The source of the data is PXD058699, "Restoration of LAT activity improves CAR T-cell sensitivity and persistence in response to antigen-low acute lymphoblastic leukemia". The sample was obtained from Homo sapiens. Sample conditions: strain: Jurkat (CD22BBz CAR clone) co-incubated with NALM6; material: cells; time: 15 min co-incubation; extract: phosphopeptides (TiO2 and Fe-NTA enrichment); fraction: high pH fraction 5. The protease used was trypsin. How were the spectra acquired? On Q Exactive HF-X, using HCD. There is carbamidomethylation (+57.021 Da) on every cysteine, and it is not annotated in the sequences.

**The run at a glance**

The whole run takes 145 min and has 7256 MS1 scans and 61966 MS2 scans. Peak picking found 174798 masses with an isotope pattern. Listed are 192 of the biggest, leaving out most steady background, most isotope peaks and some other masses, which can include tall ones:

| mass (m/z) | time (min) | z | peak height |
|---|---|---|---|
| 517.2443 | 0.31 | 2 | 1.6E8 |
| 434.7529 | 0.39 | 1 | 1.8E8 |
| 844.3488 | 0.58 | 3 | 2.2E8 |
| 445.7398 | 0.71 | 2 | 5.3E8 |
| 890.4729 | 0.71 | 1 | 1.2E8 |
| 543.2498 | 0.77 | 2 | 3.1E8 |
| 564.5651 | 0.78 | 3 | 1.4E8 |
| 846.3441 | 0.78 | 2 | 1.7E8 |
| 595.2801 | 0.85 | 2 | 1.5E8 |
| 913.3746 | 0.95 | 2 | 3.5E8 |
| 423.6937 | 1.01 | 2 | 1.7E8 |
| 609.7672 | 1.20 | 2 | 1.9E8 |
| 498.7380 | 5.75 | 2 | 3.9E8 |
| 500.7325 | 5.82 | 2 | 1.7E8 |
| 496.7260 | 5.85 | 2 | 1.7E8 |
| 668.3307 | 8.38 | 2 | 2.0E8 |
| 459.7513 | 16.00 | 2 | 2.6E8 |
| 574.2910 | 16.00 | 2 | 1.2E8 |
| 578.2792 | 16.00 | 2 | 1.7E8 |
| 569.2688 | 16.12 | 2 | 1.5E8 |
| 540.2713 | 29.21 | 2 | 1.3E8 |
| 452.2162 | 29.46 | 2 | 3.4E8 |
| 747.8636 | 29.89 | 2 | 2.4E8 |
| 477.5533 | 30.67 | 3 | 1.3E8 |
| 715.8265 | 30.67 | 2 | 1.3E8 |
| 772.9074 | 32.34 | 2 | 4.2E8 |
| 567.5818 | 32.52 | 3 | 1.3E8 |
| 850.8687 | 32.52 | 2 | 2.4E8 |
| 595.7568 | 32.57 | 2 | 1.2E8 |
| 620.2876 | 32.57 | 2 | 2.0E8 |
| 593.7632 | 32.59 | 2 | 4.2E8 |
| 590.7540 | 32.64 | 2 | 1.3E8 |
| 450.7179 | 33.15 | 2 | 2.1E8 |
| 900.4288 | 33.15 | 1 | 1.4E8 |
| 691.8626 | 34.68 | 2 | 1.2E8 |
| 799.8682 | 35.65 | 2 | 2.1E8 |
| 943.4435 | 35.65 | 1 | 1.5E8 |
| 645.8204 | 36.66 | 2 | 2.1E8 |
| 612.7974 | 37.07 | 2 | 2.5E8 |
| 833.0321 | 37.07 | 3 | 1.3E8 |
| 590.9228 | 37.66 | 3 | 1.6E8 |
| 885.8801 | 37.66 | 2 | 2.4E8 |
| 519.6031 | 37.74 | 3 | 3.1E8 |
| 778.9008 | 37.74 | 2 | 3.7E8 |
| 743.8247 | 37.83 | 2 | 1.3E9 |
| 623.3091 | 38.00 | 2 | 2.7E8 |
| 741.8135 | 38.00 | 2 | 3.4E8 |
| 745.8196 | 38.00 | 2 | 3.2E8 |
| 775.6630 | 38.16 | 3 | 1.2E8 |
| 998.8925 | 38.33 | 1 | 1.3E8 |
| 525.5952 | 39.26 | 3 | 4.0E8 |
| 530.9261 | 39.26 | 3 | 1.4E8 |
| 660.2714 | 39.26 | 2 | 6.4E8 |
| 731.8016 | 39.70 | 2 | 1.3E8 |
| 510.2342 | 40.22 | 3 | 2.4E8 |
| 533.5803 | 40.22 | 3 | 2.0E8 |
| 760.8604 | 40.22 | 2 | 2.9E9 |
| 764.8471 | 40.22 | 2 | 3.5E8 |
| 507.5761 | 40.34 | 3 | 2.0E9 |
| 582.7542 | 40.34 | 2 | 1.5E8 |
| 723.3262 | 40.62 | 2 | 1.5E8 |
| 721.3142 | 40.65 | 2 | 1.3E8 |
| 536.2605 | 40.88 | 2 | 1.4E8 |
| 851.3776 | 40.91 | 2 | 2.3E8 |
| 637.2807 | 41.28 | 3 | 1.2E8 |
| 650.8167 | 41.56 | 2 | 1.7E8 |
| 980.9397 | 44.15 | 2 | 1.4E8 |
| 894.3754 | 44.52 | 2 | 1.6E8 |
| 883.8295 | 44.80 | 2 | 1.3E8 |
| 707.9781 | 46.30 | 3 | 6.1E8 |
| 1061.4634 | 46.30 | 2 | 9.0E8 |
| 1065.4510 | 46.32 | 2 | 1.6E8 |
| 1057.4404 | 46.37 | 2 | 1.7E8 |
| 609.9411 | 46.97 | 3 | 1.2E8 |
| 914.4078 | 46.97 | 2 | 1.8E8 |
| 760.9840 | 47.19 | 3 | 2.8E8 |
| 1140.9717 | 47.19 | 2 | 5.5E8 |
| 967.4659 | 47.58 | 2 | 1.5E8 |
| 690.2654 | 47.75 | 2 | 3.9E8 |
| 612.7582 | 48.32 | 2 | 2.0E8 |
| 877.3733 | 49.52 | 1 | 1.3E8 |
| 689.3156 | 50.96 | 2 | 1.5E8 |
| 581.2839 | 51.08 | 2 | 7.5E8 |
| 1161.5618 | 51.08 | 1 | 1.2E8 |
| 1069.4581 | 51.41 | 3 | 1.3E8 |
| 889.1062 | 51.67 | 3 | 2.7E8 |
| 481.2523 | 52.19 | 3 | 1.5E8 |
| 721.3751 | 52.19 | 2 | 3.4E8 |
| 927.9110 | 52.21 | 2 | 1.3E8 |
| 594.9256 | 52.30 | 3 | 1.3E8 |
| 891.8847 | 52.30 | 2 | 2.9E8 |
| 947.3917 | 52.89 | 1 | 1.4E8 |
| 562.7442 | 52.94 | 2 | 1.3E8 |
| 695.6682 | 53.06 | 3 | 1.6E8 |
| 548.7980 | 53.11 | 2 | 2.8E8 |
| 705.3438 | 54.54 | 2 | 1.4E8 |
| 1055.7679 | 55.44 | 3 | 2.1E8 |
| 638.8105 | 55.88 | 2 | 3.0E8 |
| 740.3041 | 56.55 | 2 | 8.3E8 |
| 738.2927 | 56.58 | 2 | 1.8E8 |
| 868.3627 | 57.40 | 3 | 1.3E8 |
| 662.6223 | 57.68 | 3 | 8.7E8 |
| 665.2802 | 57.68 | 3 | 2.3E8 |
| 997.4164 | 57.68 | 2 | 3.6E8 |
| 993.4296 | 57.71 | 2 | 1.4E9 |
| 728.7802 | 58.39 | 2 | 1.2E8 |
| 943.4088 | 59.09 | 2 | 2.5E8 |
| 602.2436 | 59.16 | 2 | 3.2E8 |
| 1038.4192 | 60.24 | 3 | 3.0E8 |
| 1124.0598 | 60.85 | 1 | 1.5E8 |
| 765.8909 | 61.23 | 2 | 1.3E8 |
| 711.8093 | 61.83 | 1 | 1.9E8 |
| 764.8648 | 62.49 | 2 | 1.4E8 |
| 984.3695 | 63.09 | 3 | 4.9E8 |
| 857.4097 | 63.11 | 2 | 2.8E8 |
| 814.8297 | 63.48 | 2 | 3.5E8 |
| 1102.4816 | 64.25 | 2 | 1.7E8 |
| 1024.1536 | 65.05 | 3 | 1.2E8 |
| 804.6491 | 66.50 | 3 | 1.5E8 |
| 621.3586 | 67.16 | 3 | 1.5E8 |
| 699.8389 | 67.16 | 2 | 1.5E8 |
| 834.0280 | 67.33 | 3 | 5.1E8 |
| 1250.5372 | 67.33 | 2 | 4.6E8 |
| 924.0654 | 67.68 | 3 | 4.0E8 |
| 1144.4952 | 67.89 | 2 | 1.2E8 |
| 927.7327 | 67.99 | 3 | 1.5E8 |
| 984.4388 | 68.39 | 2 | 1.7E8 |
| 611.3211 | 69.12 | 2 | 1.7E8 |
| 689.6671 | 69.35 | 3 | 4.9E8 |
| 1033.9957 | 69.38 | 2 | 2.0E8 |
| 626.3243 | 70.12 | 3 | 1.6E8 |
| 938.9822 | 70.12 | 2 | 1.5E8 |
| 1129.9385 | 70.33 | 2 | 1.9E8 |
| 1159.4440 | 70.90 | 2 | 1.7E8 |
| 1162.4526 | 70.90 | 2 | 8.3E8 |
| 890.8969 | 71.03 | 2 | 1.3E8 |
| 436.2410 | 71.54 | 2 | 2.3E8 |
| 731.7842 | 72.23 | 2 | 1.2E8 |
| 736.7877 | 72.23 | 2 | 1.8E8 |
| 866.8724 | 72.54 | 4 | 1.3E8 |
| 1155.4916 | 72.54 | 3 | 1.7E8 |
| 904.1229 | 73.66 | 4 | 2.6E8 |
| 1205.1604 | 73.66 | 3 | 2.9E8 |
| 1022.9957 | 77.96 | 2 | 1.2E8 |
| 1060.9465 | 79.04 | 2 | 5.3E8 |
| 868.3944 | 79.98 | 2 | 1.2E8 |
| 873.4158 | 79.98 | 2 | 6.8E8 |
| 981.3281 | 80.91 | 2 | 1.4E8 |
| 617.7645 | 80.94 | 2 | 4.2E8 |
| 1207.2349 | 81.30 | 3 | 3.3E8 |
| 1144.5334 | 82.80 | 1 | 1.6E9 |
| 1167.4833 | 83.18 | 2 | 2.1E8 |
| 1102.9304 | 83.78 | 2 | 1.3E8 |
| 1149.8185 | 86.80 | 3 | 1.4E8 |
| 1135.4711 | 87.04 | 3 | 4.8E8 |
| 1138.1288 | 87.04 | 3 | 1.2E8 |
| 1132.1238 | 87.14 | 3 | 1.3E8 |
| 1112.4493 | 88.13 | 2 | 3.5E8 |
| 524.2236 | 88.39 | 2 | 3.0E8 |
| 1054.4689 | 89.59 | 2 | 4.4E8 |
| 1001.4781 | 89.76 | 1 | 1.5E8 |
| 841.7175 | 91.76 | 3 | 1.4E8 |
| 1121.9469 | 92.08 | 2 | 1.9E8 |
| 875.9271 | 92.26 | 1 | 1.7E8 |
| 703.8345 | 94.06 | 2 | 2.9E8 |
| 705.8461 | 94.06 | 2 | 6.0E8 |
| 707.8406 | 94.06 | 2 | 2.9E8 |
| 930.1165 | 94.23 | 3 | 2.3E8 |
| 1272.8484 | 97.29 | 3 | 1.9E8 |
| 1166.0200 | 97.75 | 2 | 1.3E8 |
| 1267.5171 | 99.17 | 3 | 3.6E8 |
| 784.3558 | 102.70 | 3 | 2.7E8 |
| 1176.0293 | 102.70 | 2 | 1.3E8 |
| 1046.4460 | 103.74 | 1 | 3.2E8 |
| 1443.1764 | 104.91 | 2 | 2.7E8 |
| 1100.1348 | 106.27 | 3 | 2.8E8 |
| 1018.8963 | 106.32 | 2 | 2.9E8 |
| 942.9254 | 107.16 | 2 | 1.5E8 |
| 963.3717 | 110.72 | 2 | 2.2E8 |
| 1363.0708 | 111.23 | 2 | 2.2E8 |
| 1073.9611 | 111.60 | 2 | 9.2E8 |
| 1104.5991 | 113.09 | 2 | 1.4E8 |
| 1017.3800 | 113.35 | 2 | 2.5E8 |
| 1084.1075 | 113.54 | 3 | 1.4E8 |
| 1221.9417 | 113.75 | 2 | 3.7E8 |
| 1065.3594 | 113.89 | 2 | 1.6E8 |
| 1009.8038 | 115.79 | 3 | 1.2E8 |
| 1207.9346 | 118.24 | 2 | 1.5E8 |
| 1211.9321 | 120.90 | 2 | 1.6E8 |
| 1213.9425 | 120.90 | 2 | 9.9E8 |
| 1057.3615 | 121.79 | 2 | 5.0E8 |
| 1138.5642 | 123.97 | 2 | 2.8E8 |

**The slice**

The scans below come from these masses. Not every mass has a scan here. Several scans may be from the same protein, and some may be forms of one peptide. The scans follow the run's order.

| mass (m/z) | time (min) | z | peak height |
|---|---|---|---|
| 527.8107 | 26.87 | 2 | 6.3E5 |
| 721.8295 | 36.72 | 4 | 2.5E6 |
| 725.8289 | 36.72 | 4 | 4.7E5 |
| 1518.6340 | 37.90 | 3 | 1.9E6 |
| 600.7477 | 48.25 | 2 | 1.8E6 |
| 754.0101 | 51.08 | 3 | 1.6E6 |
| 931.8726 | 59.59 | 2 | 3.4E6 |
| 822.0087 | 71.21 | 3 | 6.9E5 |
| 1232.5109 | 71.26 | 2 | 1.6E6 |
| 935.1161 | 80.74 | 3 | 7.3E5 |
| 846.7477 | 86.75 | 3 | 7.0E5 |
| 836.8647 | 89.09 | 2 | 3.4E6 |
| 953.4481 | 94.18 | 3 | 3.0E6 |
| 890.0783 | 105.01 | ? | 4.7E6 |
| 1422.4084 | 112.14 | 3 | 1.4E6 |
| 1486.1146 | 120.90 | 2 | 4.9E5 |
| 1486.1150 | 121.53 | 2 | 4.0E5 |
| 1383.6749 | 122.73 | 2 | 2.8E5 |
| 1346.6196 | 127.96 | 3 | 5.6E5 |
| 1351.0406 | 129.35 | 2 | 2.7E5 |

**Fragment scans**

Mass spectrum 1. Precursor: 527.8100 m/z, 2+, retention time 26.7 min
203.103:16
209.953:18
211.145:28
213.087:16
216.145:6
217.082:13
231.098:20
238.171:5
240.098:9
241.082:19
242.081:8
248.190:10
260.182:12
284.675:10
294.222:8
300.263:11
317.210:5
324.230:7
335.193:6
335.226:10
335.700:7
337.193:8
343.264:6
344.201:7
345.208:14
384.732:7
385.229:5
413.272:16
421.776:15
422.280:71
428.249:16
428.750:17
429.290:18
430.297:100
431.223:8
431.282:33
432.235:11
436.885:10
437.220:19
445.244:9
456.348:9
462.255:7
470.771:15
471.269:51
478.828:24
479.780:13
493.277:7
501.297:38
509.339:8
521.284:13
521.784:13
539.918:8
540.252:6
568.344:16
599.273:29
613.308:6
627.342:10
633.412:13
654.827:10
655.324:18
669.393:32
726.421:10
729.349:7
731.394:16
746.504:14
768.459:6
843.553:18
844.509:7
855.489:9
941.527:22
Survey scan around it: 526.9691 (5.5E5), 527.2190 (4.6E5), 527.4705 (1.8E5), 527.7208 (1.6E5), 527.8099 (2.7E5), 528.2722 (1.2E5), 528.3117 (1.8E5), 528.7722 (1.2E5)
Interpretation: IPLK(+4.03)PS(+79.97)PSK(+4.03) (90%); else IPLK(+4.03)PSPS(+79.97)K(+4.03) (10%)
The doubt is over which residue is modified.
Source protein: Phosphatidylinositol 4-phosphate 5-kinase type-1 alpha (PIP5K1A, Q99755) (or a close relative)
Assignments for the leading candidate: 238.171 = y2, 335.226 = y3, 599.273 = y5, 731.394 = y6, 941.527 = y8, 471.269 = y8²⁺, 211.145 = b2, 324.230 = b3, 456.348 = b4, 317.210 = y3-H2O, 501.297 = y5-H3PO4, 633.412 = y6-H3PO4, 746.504 = y7-H3PO4, 843.553 = y8-H3PO4, 422.280 = y8-H3PO4²⁺, 478.828 = precursor-H3PO4²⁺, 343.264 = PLK(+4.03) internal

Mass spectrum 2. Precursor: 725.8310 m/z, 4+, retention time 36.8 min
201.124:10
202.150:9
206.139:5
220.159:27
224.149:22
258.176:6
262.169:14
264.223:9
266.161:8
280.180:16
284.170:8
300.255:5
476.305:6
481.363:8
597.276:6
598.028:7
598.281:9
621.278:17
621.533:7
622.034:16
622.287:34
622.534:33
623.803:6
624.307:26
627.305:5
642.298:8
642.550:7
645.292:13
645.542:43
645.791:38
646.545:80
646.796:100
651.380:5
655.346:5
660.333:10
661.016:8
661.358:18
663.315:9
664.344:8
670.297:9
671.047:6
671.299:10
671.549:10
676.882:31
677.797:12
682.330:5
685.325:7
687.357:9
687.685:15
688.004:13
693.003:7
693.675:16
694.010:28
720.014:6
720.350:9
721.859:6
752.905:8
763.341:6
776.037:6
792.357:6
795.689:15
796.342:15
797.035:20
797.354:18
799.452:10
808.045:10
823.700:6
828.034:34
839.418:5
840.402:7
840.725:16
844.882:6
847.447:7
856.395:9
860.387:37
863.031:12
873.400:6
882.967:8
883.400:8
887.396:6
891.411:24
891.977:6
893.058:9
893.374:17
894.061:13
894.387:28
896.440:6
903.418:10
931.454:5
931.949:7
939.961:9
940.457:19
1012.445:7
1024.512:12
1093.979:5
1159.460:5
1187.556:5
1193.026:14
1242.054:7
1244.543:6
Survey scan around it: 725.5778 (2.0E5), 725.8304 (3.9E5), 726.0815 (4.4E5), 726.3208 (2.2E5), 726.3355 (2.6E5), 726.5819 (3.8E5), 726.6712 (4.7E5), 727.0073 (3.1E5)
Interpretation: SK(+4.03)PPPTY(+79.97)ESEEEDK(+4.03)CK(+4.03)PM(+15.99)SYEEK(+4.03) (45%); else another sequence or form (55%)
Source protein: Bromodomain-containing protein 4 (BRD4, O60885), if the peptide is right
Assignments: 280.180 = y2, 903.418 = y7, 598.281 = y9²⁺, 664.344 = y10²⁺, 721.859 = y11²⁺, 894.387 = y21³⁺, 220.159 = b2, 262.169 = y2-H2O, 642.298 = y5-NH3, 655.346 = y10-H2O²⁺, 202.150 = b2-H2O

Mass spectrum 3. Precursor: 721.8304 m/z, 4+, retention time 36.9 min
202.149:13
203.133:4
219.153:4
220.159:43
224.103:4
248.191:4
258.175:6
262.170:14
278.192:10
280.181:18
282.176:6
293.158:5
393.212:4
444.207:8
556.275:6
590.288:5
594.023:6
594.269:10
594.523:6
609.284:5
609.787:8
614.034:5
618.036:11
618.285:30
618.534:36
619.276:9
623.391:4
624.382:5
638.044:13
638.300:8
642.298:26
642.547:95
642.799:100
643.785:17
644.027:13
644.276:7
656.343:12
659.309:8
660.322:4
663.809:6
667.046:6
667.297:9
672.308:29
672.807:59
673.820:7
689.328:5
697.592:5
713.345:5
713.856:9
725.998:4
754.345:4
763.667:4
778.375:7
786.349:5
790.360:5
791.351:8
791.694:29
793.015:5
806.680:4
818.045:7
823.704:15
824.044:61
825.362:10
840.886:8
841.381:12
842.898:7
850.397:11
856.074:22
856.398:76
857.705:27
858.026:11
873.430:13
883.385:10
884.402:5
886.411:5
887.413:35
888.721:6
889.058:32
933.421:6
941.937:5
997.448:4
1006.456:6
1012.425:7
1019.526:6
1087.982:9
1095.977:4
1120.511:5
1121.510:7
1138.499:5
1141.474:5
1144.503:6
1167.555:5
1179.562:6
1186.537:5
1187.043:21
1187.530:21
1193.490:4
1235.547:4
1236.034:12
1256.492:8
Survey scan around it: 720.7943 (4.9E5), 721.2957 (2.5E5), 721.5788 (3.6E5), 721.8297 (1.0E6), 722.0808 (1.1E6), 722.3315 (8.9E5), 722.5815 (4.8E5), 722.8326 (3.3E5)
Interpretation: SK(+4.03)PPPTYES(+79.97)EEEDK(+4.03)CK(+4.03)PMSYEEK(+4.03) (95%)
Source protein: Bromodomain-containing protein 4 (BRD4, O60885)
Assignments: 280.181 = y2, 659.309 = y5, 790.360 = y6, 887.413 = y7, 444.207 = y7²⁺, 1019.526 = y8, 1179.562 = y9, 590.288 = y9²⁺, 656.343 = y10²⁺, 713.856 = y11²⁺, 778.375 = y12²⁺, 842.898 = y13²⁺, 1236.034 = y19²⁺, 889.058 = y21³⁺, 667.046 = y21⁴⁺, 220.159 = b2, 262.170 = y2-H2O, 642.298 = y5-NH3, 941.937 = y15-H3PO4²⁺, 1006.456 = y16-H3PO4²⁺, 1087.982 = y17-H3PO4²⁺, 1138.499 = y18-H3PO4²⁺, 1187.043 = y19-H3PO4²⁺, 1235.547 = y20-H3PO4²⁺, 202.149 = b2-H2O, 203.133 = b2-NH3, 884.402 = b15-H3PO4²⁺, 393.212 = PPPT internal, 556.275 = PPPTY internal, 667.297 = y21⁴⁺ isotope

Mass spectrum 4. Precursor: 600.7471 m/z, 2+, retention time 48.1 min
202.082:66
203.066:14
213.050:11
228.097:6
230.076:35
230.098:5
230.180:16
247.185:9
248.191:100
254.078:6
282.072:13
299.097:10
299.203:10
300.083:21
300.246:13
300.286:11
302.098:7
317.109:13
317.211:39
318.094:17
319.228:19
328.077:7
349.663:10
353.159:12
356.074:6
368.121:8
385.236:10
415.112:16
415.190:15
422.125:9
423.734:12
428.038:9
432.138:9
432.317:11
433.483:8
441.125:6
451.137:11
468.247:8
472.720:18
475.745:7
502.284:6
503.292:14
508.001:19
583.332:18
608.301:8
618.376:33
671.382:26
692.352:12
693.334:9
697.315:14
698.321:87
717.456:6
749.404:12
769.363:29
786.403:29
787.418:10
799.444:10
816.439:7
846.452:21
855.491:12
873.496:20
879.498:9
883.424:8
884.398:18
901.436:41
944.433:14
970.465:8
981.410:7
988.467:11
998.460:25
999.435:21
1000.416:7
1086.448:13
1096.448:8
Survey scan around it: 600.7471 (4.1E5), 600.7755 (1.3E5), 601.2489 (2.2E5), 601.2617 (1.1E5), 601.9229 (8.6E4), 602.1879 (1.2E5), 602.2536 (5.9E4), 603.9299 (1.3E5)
Interpretation: NSDDAPWS(+79.97)PK(+4.03) (99%)
Source protein: Histone lysine demethylase PHF8 (PHF8, Q9UPP1)
Assignments: 248.191 = y2, 415.190 = y3, 698.321 = y5, 349.663 = y5²⁺, 769.363 = y6, 884.398 = y7, 1086.448 = y9, 202.082 = b2, 317.109 = b3, 432.138 = b4, 230.180 = y2-H2O, 317.211 = y3-H3PO4, 503.292 = y4-H3PO4, 671.382 = y6-H3PO4, 786.403 = y7-H3PO4, 901.436 = y8-H3PO4, 981.410 = y8-H2O, 988.467 = y9-H3PO4, 299.097 = b3-H2O, 300.083 = b3-NH3, 415.112 = b4-NH3, 203.066 = SD internal, 302.098 = DDA internal, 318.094 = SDD internal, 451.137 = PWS(+79.97) internal

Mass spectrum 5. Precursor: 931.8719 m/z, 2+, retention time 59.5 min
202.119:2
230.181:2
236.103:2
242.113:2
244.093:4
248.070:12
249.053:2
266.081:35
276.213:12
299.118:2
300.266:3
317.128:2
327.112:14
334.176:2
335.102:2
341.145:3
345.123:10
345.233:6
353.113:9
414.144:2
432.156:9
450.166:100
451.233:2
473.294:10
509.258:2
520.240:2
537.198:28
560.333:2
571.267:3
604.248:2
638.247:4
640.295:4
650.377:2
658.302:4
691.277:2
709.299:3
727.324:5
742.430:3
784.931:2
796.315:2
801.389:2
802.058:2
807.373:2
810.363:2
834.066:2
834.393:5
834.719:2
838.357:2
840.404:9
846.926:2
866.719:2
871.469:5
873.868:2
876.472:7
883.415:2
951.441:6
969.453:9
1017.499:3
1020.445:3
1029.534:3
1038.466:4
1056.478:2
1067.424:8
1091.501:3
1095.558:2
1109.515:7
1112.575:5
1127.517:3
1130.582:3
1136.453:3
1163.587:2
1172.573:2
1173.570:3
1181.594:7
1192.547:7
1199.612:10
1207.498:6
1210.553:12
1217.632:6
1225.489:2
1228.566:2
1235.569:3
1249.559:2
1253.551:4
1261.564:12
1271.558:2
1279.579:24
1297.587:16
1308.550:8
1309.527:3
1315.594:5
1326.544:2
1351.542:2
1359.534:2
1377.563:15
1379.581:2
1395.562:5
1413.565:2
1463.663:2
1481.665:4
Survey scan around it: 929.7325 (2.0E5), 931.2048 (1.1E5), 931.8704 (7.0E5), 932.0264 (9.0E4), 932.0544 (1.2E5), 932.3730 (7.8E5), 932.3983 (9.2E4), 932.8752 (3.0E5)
Interpretation: R(+6.02)LS(+79.97)QSS(+79.97)LESATSPSCS (65%); else R(+6.02)LS(+79.97)QS(+79.97)SLESATSPSCS (35%)
The doubt is over which residue is modified.
Source protein: Regulating synaptic membrane exocytosis protein 3 (RIMS3, Q9UJD0)
Assignments for the leading candidate: 266.081 = y2, 353.113 = y3, 450.166 = y4, 537.198 = y5, 638.247 = y6, 796.315 = y8, 276.213 = b2, 571.267 = b4, 658.302 = b5, 1067.424 = b8, 1225.489 = b10, 1326.544 = b11, 1413.565 = b12, 248.070 = y2-H2O, 335.102 = y3-H2O, 432.156 = y4-H2O, 691.277 = y7-H2O, 345.233 = b3-H3PO4, 473.294 = b4-H3PO4, 640.295 = b5-H2O, 727.324 = b6-H3PO4, 840.404 = b7-H3PO4, 969.453 = b8-H3PO4, 1056.478 = b9-H3PO4, 1136.453 = b9-H2O, 1127.517 = b10-H3PO4, 604.248 = b10-H2O²⁺, 1228.566 = b11-H3PO4, 1309.527 = b11-NH3, 1315.594 = b12-H3PO4, 1395.562 = b12-H2O, 327.112 = PSC-H2O internal, 345.123 = PSC internal

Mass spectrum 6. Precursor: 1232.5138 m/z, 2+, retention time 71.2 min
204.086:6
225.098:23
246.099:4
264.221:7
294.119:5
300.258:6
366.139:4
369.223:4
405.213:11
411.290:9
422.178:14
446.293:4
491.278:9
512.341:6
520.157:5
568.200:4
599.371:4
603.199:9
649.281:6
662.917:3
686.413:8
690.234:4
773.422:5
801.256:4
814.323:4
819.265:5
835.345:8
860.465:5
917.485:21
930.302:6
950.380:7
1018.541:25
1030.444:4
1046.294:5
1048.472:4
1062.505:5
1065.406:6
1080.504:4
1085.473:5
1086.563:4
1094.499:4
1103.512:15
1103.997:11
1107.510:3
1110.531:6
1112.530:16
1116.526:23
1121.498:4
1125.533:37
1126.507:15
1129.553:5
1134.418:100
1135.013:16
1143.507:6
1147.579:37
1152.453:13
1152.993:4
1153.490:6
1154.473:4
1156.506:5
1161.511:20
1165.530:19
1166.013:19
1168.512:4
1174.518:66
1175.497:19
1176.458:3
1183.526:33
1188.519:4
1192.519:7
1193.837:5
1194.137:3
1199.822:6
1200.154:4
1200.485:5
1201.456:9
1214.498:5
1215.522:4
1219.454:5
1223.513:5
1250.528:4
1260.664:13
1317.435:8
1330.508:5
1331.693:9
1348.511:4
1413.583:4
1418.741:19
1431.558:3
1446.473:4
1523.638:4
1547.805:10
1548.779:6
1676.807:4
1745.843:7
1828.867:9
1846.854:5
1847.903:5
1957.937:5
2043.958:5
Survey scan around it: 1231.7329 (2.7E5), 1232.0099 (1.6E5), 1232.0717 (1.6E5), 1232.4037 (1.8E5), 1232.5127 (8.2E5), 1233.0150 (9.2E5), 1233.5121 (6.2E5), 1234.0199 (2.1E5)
Interpretation: HSS(+79.97)QTS(+79.97)EESAIETGSSSSTFIK(+4.03) (65%); else HSS(+79.97)QT(+79.97)SEESAIETGSSSSTFIK(+4.03) (25%)
The doubt is over which residue is modified.
Source protein: Platelet-derived growth factor receptor alpha (PDGFRA, P16234)
Assignments for the leading candidate: 264.221 = y2, 411.290 = y3, 512.341 = y4, 599.371 = y5, 686.413 = y6, 773.422 = y7, 860.465 = y8, 917.485 = y9, 1018.541 = y10, 1147.579 = y11, 1260.664 = y12, 1331.693 = y13, 1418.741 = y14, 1676.807 = y16, 225.098 = b2, 520.157 = b4, 1046.294 = b8, 1317.435 = b11, 1446.473 = b12, 1129.553 = y11-H2O, 1745.843 = y17-H3PO4, 1846.854 = y18-H3PO4, 294.119 = b3-H3PO4, 422.178 = b4-H3PO4, 603.199 = b5-H2O, 690.234 = b6-H3PO4, 819.265 = b7-H3PO4, 1219.454 = b11-H3PO4, 1348.511 = b12-H3PO4, 1183.526 = precursor-H3PO4²⁺, 1223.513 = precursor-H2O²⁺

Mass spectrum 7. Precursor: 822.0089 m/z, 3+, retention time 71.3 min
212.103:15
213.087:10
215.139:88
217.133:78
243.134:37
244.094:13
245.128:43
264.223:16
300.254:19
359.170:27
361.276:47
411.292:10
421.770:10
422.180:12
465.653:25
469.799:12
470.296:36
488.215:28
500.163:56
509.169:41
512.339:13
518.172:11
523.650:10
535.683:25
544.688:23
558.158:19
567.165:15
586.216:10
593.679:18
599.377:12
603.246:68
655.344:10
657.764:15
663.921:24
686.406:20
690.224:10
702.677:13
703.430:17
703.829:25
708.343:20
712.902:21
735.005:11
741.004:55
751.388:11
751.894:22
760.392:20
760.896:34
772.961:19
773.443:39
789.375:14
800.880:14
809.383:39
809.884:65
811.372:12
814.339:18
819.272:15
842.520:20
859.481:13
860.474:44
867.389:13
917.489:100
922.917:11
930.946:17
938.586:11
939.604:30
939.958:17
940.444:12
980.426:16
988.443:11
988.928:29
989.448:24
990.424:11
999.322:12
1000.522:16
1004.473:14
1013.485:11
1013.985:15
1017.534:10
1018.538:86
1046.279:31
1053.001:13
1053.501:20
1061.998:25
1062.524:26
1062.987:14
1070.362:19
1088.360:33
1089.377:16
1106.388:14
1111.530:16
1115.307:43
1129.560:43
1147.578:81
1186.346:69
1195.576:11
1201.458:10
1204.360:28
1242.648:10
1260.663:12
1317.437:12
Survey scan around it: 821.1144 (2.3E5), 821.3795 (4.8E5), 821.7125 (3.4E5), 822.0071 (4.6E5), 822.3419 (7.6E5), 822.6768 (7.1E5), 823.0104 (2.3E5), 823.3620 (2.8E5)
Interpretation: HS(+79.97)SQTS(+79.97)EESAIETGSSSSTFIK(+4.03) (35%); else HS(+79.97)SQT(+79.97)SEESAIETGSSSSTFIK(+4.03) (20%); else HSS(+79.97)QTS(+79.97)EESAIETGSSSSTFIK(+4.03) (15%); else HSS(+79.97)QT(+79.97)SEESAIETGSSSSTFIK(+4.03) (10%); else another sequence or form (20%)
The doubt is over which residue is modified.
Source protein: Platelet-derived growth factor receptor alpha (PDGFRA, P16234)
Assignments for the leading candidate: 264.223 = y2, 411.292 = y3, 512.339 = y4, 599.377 = y5, 686.406 = y6, 773.443 = y7, 860.474 = y8, 917.489 = y9, 1018.538 = y10, 1147.578 = y11, 1260.663 = y12, 1046.279 = b8, 523.650 = b8²⁺, 567.165 = b9²⁺, 1204.360 = b10, 1317.437 = b11, 1000.522 = y10-H2O, 1129.560 = y11-H2O, 1242.648 = y12-H2O, 422.180 = b4-H3PO4, 690.224 = b6-H3PO4, 819.272 = b7-H3PO4, 1115.307 = b9-H2O, 518.172 = b9-H3PO4²⁺, 558.158 = b9-H2O²⁺, 1106.388 = b10-H3PO4, 1186.346 = b10-H2O, 593.679 = b10-H2O²⁺

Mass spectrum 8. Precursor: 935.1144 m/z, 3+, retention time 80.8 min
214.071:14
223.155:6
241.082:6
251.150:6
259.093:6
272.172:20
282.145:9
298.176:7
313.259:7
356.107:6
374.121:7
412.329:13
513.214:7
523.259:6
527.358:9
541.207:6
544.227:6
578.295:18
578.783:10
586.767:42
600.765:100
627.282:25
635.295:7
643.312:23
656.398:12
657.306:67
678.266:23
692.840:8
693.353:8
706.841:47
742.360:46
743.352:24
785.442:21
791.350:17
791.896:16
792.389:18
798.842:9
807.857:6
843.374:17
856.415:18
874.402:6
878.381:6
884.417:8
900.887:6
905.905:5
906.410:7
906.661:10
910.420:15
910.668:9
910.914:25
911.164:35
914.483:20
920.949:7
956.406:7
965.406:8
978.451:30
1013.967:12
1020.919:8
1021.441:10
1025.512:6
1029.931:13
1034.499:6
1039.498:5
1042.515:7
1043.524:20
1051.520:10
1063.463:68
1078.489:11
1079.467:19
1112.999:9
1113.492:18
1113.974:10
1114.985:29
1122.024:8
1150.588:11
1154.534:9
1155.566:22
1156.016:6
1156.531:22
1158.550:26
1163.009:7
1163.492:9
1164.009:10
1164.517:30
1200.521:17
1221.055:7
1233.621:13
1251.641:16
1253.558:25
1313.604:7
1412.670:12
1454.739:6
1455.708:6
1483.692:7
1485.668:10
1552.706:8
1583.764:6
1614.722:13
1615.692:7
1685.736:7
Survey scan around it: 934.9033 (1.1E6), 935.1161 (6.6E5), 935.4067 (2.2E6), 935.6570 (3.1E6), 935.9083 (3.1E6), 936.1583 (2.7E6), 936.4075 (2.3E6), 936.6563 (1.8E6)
Interpretation: DLDFLQDIPDGLFLDADMYNALCK with an M+1 precursor (25%); else LSRWKENTPWTSSGHGLCESAENR with an M+1 precursor (15%); else another sequence or form (60%)
The evidence is split between these peptides.
Source protein: Phosphatidylinositol 4-phosphate 5-kinase type-1 alpha (PIP5K1A, Q99755), if the peptide is right
Assignments for the leading candidate: 1200.521 = y10, 600.765 = y10²⁺, 1313.604 = y11, 657.306 = y11²⁺, 1154.534 = b10-H2O

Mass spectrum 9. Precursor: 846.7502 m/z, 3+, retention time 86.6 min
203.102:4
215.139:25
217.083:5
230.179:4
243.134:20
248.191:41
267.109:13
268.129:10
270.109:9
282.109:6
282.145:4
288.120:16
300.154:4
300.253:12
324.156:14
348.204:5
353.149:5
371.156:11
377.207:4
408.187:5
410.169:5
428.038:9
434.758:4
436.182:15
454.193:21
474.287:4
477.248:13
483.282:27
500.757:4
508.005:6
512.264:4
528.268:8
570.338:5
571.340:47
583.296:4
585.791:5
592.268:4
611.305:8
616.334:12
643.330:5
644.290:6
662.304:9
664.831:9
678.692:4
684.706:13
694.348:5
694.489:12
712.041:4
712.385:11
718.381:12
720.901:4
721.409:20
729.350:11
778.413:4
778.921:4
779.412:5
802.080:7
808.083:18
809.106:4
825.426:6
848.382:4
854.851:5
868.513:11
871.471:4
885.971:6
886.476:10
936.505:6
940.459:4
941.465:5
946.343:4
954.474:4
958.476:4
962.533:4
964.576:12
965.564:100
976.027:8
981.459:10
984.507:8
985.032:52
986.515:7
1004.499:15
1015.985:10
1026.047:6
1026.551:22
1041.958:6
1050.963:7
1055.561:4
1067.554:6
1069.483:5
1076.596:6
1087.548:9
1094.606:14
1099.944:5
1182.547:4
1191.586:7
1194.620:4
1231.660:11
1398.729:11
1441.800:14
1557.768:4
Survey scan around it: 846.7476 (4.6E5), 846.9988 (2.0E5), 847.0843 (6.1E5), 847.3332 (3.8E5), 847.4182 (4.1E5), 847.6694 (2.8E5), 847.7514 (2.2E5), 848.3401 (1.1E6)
Interpretation: ADTTT(+79.97)PTTIDPIHEPPSLPPEPK(+4.03) (95%)
Source protein: Bromodomain-containing protein 4 (BRD4, O60885)
Assignments: 248.191 = y2, 474.287 = y4, 571.340 = y5, 868.513 = y8, 434.758 = y8²⁺, 965.564 = y9, 483.282 = y9²⁺, 1094.606 = y10, 1231.660 = y11, 616.334 = y11²⁺, 1441.800 = y13, 721.409 = y13²⁺, 778.921 = y14²⁺, 936.505 = y17²⁺, 985.032 = y18²⁺, 288.120 = b3, 230.179 = y2-H2O, 1076.596 = y10-H2O, 976.027 = y18-H2O²⁺, 1026.551 = y19-H3PO4²⁺, 270.109 = b3-H2O, 371.156 = b4-H2O, 203.102 = TT internal, 215.139 = TI internal, 217.083 = DT internal, 267.109 = HE internal, 282.145 = PPS internal, 300.154 = PTT internal, 324.156 = EPP internal, 348.204 = PIH internal, 477.248 = PIHE internal, 528.268 = PTTID internal

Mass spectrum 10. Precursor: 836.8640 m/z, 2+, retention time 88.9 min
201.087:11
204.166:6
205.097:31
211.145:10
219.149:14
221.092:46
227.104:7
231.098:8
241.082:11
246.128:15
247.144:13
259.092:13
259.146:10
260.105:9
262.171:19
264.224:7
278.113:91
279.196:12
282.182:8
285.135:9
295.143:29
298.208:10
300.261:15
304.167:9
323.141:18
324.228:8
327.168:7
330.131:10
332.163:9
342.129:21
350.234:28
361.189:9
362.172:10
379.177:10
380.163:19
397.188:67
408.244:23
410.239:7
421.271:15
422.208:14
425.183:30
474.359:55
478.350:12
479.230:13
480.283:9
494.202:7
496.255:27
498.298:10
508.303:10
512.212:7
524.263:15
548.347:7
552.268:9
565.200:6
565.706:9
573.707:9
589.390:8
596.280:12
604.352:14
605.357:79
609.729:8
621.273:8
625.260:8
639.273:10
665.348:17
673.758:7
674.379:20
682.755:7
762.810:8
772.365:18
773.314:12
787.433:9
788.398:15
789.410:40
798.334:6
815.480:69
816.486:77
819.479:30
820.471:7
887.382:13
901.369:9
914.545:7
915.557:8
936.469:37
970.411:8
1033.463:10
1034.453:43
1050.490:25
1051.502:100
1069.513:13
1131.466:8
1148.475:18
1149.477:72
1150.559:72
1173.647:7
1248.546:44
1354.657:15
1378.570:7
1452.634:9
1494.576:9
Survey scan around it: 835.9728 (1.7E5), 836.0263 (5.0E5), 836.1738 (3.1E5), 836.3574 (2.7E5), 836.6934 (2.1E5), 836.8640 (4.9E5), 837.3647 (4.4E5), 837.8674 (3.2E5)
Interpretation: GYGFVDFDS(+79.97)PSAAQK(+4.03) (99%)
Source protein: RNA-binding motif, single-stranded-interacting protein 2 (RBMS2, Q15434)
Assignments: 279.196 = y2, 350.234 = y3, 421.271 = y4, 508.303 = y5, 605.357 = y6, 887.382 = y8, 1034.453 = y9, 1149.477 = y10, 1248.546 = y11, 1452.634 = y13, 221.092 = b2, 278.113 = b3, 425.183 = b4, 639.273 = b6, 901.369 = b8, 262.171 = y2-NH3, 674.379 = y7-H3PO4, 789.410 = y8-H3PO4, 936.469 = y9-H3PO4, 1051.502 = y10-H3PO4, 1131.466 = y10-H2O, 1150.559 = y11-H3PO4, 1354.657 = y13-H3PO4, 260.105 = b3-H2O, 621.273 = b6-H2O, 397.188 = a4, 205.097 = GF internal, 219.149 = FV-CO internal, 247.144 = FV internal, 304.167 = GFV internal, 327.168 = PSAA internal, 362.172 = FVD internal

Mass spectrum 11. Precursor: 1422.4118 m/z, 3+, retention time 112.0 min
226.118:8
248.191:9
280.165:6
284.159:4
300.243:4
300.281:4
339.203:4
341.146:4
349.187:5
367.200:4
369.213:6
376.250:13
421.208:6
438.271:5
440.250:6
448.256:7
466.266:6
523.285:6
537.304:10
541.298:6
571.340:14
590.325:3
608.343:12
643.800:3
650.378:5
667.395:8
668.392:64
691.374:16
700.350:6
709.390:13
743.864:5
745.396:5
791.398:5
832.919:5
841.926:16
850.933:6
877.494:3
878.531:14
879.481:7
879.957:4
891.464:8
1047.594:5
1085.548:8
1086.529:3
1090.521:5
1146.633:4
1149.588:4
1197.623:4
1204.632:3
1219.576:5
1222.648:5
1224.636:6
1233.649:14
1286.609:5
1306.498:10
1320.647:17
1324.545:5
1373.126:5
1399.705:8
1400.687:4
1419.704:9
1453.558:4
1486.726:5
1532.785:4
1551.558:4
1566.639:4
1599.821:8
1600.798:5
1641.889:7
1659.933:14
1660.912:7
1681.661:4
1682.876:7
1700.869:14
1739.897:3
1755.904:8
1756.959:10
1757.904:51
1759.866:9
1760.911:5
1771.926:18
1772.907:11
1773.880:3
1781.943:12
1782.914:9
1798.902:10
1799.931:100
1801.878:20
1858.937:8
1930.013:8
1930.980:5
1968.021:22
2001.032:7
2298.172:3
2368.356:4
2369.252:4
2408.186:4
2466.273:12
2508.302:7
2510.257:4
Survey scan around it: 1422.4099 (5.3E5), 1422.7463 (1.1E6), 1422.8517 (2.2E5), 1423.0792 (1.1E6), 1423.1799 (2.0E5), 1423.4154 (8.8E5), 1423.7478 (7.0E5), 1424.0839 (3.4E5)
Interpretation: EVEQPR(+6.02)PQDSNLSLTVPAPTVAATPQLVTSSS(+79.97)PLPPPEPK(+4.03) (65%); else EVEQPR(+6.02)PQDSNLSLTVPAPTVAATPQLVTSS(+79.97)SPLPPPEPK(+4.03) (15%); else EVEQPR(+6.02)PQDSNLSLTVPAPTVAATPQLVTS(+79.97)SSPLPPPEPK(+4.03) (10%)
The doubt is over which residue is modified.
Source protein: Histone lysine demethylase PHF8 (PHF8, Q9UPP1)
Assignments for the leading candidate: 248.191 = y2, 571.340 = y5, 668.392 = y6, 878.531 = y8, 1219.576 = y11, 1320.647 = y12, 1419.704 = y13, 1532.785 = y14, 1757.904 = y16, 1858.937 = y17, 1930.013 = y18, 2001.032 = y19, 2298.172 = y22, 1149.588 = y22²⁺, 2369.252 = y23, 2466.273 = y24, 1233.649 = y24²⁺, 1760.911 = y34²⁺, 745.396 = b6, 1085.548 = b9, 1286.609 = b11, 643.800 = b11²⁺, 1399.705 = b12, 700.350 = b12²⁺, 1486.726 = b13, 743.864 = b13²⁺, 1599.821 = b14, 1700.869 = b15, 850.933 = b15²⁺, 1799.931 = b16, 1968.021 = b18, 2508.302 = b24, 650.378 = y6-H2O, 1222.648 = y12-H3PO4, 1659.933 = y16-H3PO4, 1739.897 = y16-H2O, 1224.636 = y24-H2O²⁺, 791.398 = b14-H2O²⁺, 1682.876 = b15-H2O, 841.926 = b15-H2O²⁺, 1781.943 = b16-H2O, 1782.914 = b16-NH3, 891.464 = b16-H2O²⁺, 1771.926 = a16, 226.118 = QP internal, 339.203 = PQL internal, 341.146 = PQD internal, 367.200 = PAPT internal, 369.213 = TVPA internal, 421.208 = PPPE internal, 438.271 = PQLV internal, 440.250 = TPQL internal, 466.266 = PAPTV internal, 537.304 = PAPTVA internal, 541.298 = PTVAAT internal

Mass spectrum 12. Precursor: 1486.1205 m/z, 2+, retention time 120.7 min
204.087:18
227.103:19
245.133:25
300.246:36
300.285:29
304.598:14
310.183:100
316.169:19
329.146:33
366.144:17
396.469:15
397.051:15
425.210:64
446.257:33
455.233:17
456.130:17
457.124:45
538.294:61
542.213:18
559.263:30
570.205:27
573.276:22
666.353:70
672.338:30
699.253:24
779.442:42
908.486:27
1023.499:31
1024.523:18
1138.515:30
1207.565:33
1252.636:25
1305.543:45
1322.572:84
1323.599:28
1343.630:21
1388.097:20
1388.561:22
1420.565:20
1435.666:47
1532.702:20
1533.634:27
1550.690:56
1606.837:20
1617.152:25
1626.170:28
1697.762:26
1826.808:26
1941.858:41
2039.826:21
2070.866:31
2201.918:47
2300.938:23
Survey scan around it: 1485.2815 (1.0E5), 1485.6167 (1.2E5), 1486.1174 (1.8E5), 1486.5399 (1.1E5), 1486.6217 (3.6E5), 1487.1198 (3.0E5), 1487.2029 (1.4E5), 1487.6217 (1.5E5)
Interpretation: LMAEQVMEDEFDLDS(+79.97)DDELQIDER(+6.02) (99%)
Source protein: Histone lysine demethylase PHF8 (PHF8, Q9UPP1)
Assignments: 310.183 = y2, 425.210 = y3, 538.294 = y4, 666.353 = y5, 779.442 = y6, 908.486 = y7, 1023.499 = y8, 1138.515 = y9, 1305.543 = y10, 1420.565 = y11, 1533.634 = y12, 2039.826 = y16, 245.133 = b2, 316.169 = b3, 573.276 = b5, 672.338 = b6, 1207.565 = y10-H3PO4, 1322.572 = y11-H3PO4, 1435.666 = y12-H3PO4, 1550.690 = y13-H3PO4, 1697.762 = y14-H3PO4, 1826.808 = y15-H3PO4, 1941.858 = y16-H3PO4, 2070.866 = y17-H3PO4, 2201.918 = y18-H3PO4, 2300.938 = y19-H3PO4, 329.146 = AEQ internal

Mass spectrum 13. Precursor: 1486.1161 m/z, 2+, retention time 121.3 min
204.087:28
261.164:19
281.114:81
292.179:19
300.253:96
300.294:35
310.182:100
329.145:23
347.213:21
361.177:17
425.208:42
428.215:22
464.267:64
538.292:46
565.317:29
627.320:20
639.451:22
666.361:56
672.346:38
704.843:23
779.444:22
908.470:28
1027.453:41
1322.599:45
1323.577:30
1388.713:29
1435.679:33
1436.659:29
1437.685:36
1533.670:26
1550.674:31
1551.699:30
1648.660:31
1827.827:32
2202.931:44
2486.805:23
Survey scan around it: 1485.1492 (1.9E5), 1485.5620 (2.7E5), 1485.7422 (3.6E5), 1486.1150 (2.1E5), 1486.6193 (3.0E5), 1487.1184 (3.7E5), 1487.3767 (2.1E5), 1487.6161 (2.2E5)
Same precursor as scan 12. Shared peaks include scan 12's b6, y2, y3, y4, y5, y6 and y7.
Interpretation: LMAEQVMEDEFDLDS(+79.97)DDELQIDER(+6.02) (90%)
Source protein: Histone lysine demethylase PHF8 (PHF8, Q9UPP1)
Assignments: 310.182 = y2, 425.208 = y3, 538.292 = y4, 666.361 = y5, 779.444 = y6, 908.470 = y7, 1533.670 = y12, 1648.660 = y13, 672.346 = b6, 1323.577 = b11, 1551.699 = b13, 292.179 = y2-H2O, 1322.599 = y11-H3PO4, 1435.679 = y12-H3PO4, 1550.674 = y13-H3PO4

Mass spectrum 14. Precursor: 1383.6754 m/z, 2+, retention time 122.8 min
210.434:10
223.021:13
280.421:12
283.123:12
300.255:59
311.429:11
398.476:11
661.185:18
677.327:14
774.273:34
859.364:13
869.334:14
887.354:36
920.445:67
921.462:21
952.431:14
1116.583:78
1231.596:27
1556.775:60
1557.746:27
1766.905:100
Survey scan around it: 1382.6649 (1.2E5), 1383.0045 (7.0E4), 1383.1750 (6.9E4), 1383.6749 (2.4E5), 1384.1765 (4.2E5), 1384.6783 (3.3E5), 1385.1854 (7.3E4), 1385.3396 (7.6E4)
Interpretation: LSADSGY(+79.97)IIPLPDIDPVPEEEDLGK(+4.03) (45%); else LSADS(+79.97)GYIIPLPDIDPVPEEEDLGK(+4.03) (25%); else LS(+79.97)ADSGYIIPLPDIDPVPEEEDLGK(+4.03) (20%)
The doubt is over which residue is modified.
Source protein: Platelet-derived growth factor receptor alpha (PDGFRA, P16234)
Assignments for the leading candidate: 920.445 = y8, 1116.583 = y10, 1231.596 = y11, 1556.775 = y14, 1766.905 = y16, 774.273 = b7, 887.354 = b8, 677.327 = y6-NH3, 869.334 = b8-H2O, 859.364 = a8

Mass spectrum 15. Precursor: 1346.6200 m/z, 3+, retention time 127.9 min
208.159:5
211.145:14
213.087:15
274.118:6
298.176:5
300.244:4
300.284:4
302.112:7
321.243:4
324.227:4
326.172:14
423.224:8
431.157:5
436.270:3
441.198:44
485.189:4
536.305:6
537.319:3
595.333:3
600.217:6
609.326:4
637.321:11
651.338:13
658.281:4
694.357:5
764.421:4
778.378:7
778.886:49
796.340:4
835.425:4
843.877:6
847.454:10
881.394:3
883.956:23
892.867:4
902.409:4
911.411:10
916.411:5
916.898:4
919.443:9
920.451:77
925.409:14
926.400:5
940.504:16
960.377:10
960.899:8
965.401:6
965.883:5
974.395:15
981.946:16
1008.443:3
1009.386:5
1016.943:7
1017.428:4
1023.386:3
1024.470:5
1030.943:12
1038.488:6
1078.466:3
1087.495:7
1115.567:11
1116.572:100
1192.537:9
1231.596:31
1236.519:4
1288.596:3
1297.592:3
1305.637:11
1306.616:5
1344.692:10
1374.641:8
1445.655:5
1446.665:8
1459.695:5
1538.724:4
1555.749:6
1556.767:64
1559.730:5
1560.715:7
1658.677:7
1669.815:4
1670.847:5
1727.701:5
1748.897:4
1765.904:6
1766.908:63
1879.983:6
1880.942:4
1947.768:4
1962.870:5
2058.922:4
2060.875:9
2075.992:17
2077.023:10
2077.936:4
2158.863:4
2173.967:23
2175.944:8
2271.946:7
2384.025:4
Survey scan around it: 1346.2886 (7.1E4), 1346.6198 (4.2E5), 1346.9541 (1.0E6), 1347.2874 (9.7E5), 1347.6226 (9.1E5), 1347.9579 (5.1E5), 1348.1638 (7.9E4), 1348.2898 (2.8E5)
Interpretation: DWEGGLDEQR(+6.02)LS(+79.97)ADS(+79.97)GYIIPLPDIDPVPEEEDLGK(+4.03) (85%); else another sequence or form (15%)
Source protein: Platelet-derived growth factor receptor alpha (PDGFRA, P16234)
Assignments: 208.159 = y2, 321.243 = y3, 436.270 = y4, 694.357 = y6, 920.451 = y8, 1116.572 = y10, 1231.596 = y11, 1344.692 = y12, 1459.695 = y13, 1556.767 = y14, 778.886 = y14²⁺, 835.425 = y15²⁺, 1766.908 = y16, 883.956 = y16²⁺, 1879.983 = y17, 940.504 = y17²⁺, 302.112 = b2, 431.157 = b3, 658.281 = b6, 1192.537 = b10, 1305.637 = b11, 1658.677 = b14, 1023.386 = b17²⁺, 2158.863 = b18, 2271.946 = b19, 1748.897 = y16-H2O, 1559.730 = y27-H2O²⁺, 1288.596 = b11-NH3, 1374.641 = b12-H3PO4, 1445.655 = b13-H3PO4, 1560.715 = b14-H3PO4, 1727.701 = b15-H3PO4, 892.867 = b16-H3PO4²⁺, 1947.768 = b17-H3PO4, 974.395 = b17-H3PO4²⁺, 2060.875 = b18-H3PO4, 1030.943 = b18-H3PO4²⁺, 2173.967 = b19-H3PO4, 1087.495 = b19-H3PO4²⁺, 274.118 = a2, 211.145 = IP internal, 213.087 = PD internal, 324.227 = IIP internal, 326.172 = LPD internal, 423.224 = PLPD internal, 441.198 = PDID internal, 485.189 = PEEE internal, 536.305 = PLPDI internal, 600.217 = PEEED internal, 637.321 = PDIDPV internal, 651.338 = PLPDID internal, 1446.665 = b13-H3PO4 isotope

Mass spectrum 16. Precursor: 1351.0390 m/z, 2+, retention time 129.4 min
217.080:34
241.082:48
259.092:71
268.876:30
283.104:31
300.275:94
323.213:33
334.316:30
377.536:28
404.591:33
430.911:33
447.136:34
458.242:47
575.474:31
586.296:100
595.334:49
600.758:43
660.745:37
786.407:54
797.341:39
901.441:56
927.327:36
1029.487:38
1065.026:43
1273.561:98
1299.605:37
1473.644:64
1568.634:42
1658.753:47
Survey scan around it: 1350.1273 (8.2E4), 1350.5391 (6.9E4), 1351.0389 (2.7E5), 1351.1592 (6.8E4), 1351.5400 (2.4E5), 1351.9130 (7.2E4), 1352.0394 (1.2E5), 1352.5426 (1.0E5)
Interpretation: TES(+79.97)EEEEENASLDEQDSLGACFK(+4.03) (45%); else T(+79.97)ESEEEEENASLDEQDSLGACFK(+4.03) (35%); else TESEEEEENAS(+79.97)LDEQDSLGACFK(+4.03) (5%)
The doubt is over which residue is modified.
Source protein: Histone lysine demethylase PHF8 (PHF8, Q9UPP1)
Assignments for the leading candidate: 458.242 = y3, 586.296 = y5, 786.407 = y7, 901.441 = y8, 1029.487 = y9, 1273.561 = y11, 1658.753 = y15

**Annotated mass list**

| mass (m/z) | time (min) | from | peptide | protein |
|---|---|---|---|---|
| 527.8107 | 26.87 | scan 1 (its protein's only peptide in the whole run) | IPLK(+4.03)PS(+79.97)PSK(+4.03) (site uncertain) | PIP5K1A (or a close relative) (rests on one peptide) |
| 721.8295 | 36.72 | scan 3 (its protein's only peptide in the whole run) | SK(+4.03)PPPTYES(+79.97)EEEDK(+4.03)CK(+4.03)PMSYEEK(+4.03) | BRD4 (rests on one peptide) |
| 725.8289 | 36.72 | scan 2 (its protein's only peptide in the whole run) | SK(+4.03)PPPTY(+79.97)ESEEEDK(+4.03)CK(+4.03)PM(+15.99)SYEEK(+4.03) (only a guess) | BRD4, if the peptide is right (rests on one peptide) |
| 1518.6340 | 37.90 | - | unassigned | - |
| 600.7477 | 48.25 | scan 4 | NSDDAPWS(+79.97)PK(+4.03) | PHF8 |
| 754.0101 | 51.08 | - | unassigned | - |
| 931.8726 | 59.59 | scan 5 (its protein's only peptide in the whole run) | R(+6.02)LS(+79.97)QSS(+79.97)LESATSPSCS (site uncertain) | RIMS3 (rests on one peptide) |
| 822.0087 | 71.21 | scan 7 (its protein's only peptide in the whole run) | HS(+79.97)SQTS(+79.97)EESAIETGSSSSTFIK(+4.03) (site uncertain) | PDGFRA (rests on one peptide) |
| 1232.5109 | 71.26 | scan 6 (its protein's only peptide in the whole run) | HSS(+79.97)QTS(+79.97)EESAIETGSSSSTFIK(+4.03) (site uncertain) | PDGFRA (rests on one peptide) |
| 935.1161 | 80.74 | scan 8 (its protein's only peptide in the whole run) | DLDFLQDIPDGLFLDADMYNALCK with an M+1 precursor (only a guess) | PIP5K1A, if the peptide is right (rests on one peptide) |
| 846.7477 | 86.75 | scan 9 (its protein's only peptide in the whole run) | ADTTT(+79.97)PTTIDPIHEPPSLPPEPK(+4.03) | BRD4 (rests on one peptide) |
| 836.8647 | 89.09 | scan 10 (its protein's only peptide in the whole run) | GYGFVDFDS(+79.97)PSAAQK(+4.03) | RBMS2 (rests on one peptide) |
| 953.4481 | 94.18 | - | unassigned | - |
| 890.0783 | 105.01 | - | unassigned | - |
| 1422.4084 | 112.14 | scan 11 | EVEQPR(+6.02)PQDSNLSLTVPAPTVAATPQLVTSSS(+79.97)PLPPPEPK(+4.03) (site uncertain) | PHF8 |
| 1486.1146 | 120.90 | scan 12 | LMAEQVMEDEFDLDS(+79.97)DDELQIDER(+6.02) | PHF8 |
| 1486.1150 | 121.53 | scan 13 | LMAEQVMEDEFDLDS(+79.97)DDELQIDER(+6.02) | PHF8 |
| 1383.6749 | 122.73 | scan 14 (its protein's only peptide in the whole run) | LSADSGY(+79.97)IIPLPDIDPVPEEEDLGK(+4.03) (site uncertain) | PDGFRA (rests on one peptide) |
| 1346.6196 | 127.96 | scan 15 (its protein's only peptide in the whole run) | DWEGGLDEQR(+6.02)LS(+79.97)ADS(+79.97)GYIIPLPDIDPVPEEEDLGK(+4.03) | PDGFRA (rests on one peptide) |
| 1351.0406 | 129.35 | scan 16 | TES(+79.97)EEEEENASLDEQDSLGACFK(+4.03) (site uncertain) | PHF8 |

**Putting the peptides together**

- Scans 3 and 9: 2 peptides of Bromodomain-containing protein 4 (BRD4, O60885). These scans cover residues 292-314 and 593-615 of its 1362 residues. Scan 2 may belong here too.
- Scans 4, 11, 12, 13 and 16: 4 peptides of Histone lysine demethylase PHF8 (PHF8, Q9UPP1). These scans cover residues 637-660, 824-846, 873-882 and 938-977 of its 1060 residues.
- Scans 6, 7, 14 and 15: 3 peptides of Platelet-derived growth factor receptor alpha (PDGFRA, P16234). These scans cover residues 1002-1036 and 1040-1061 of its 1089 residues.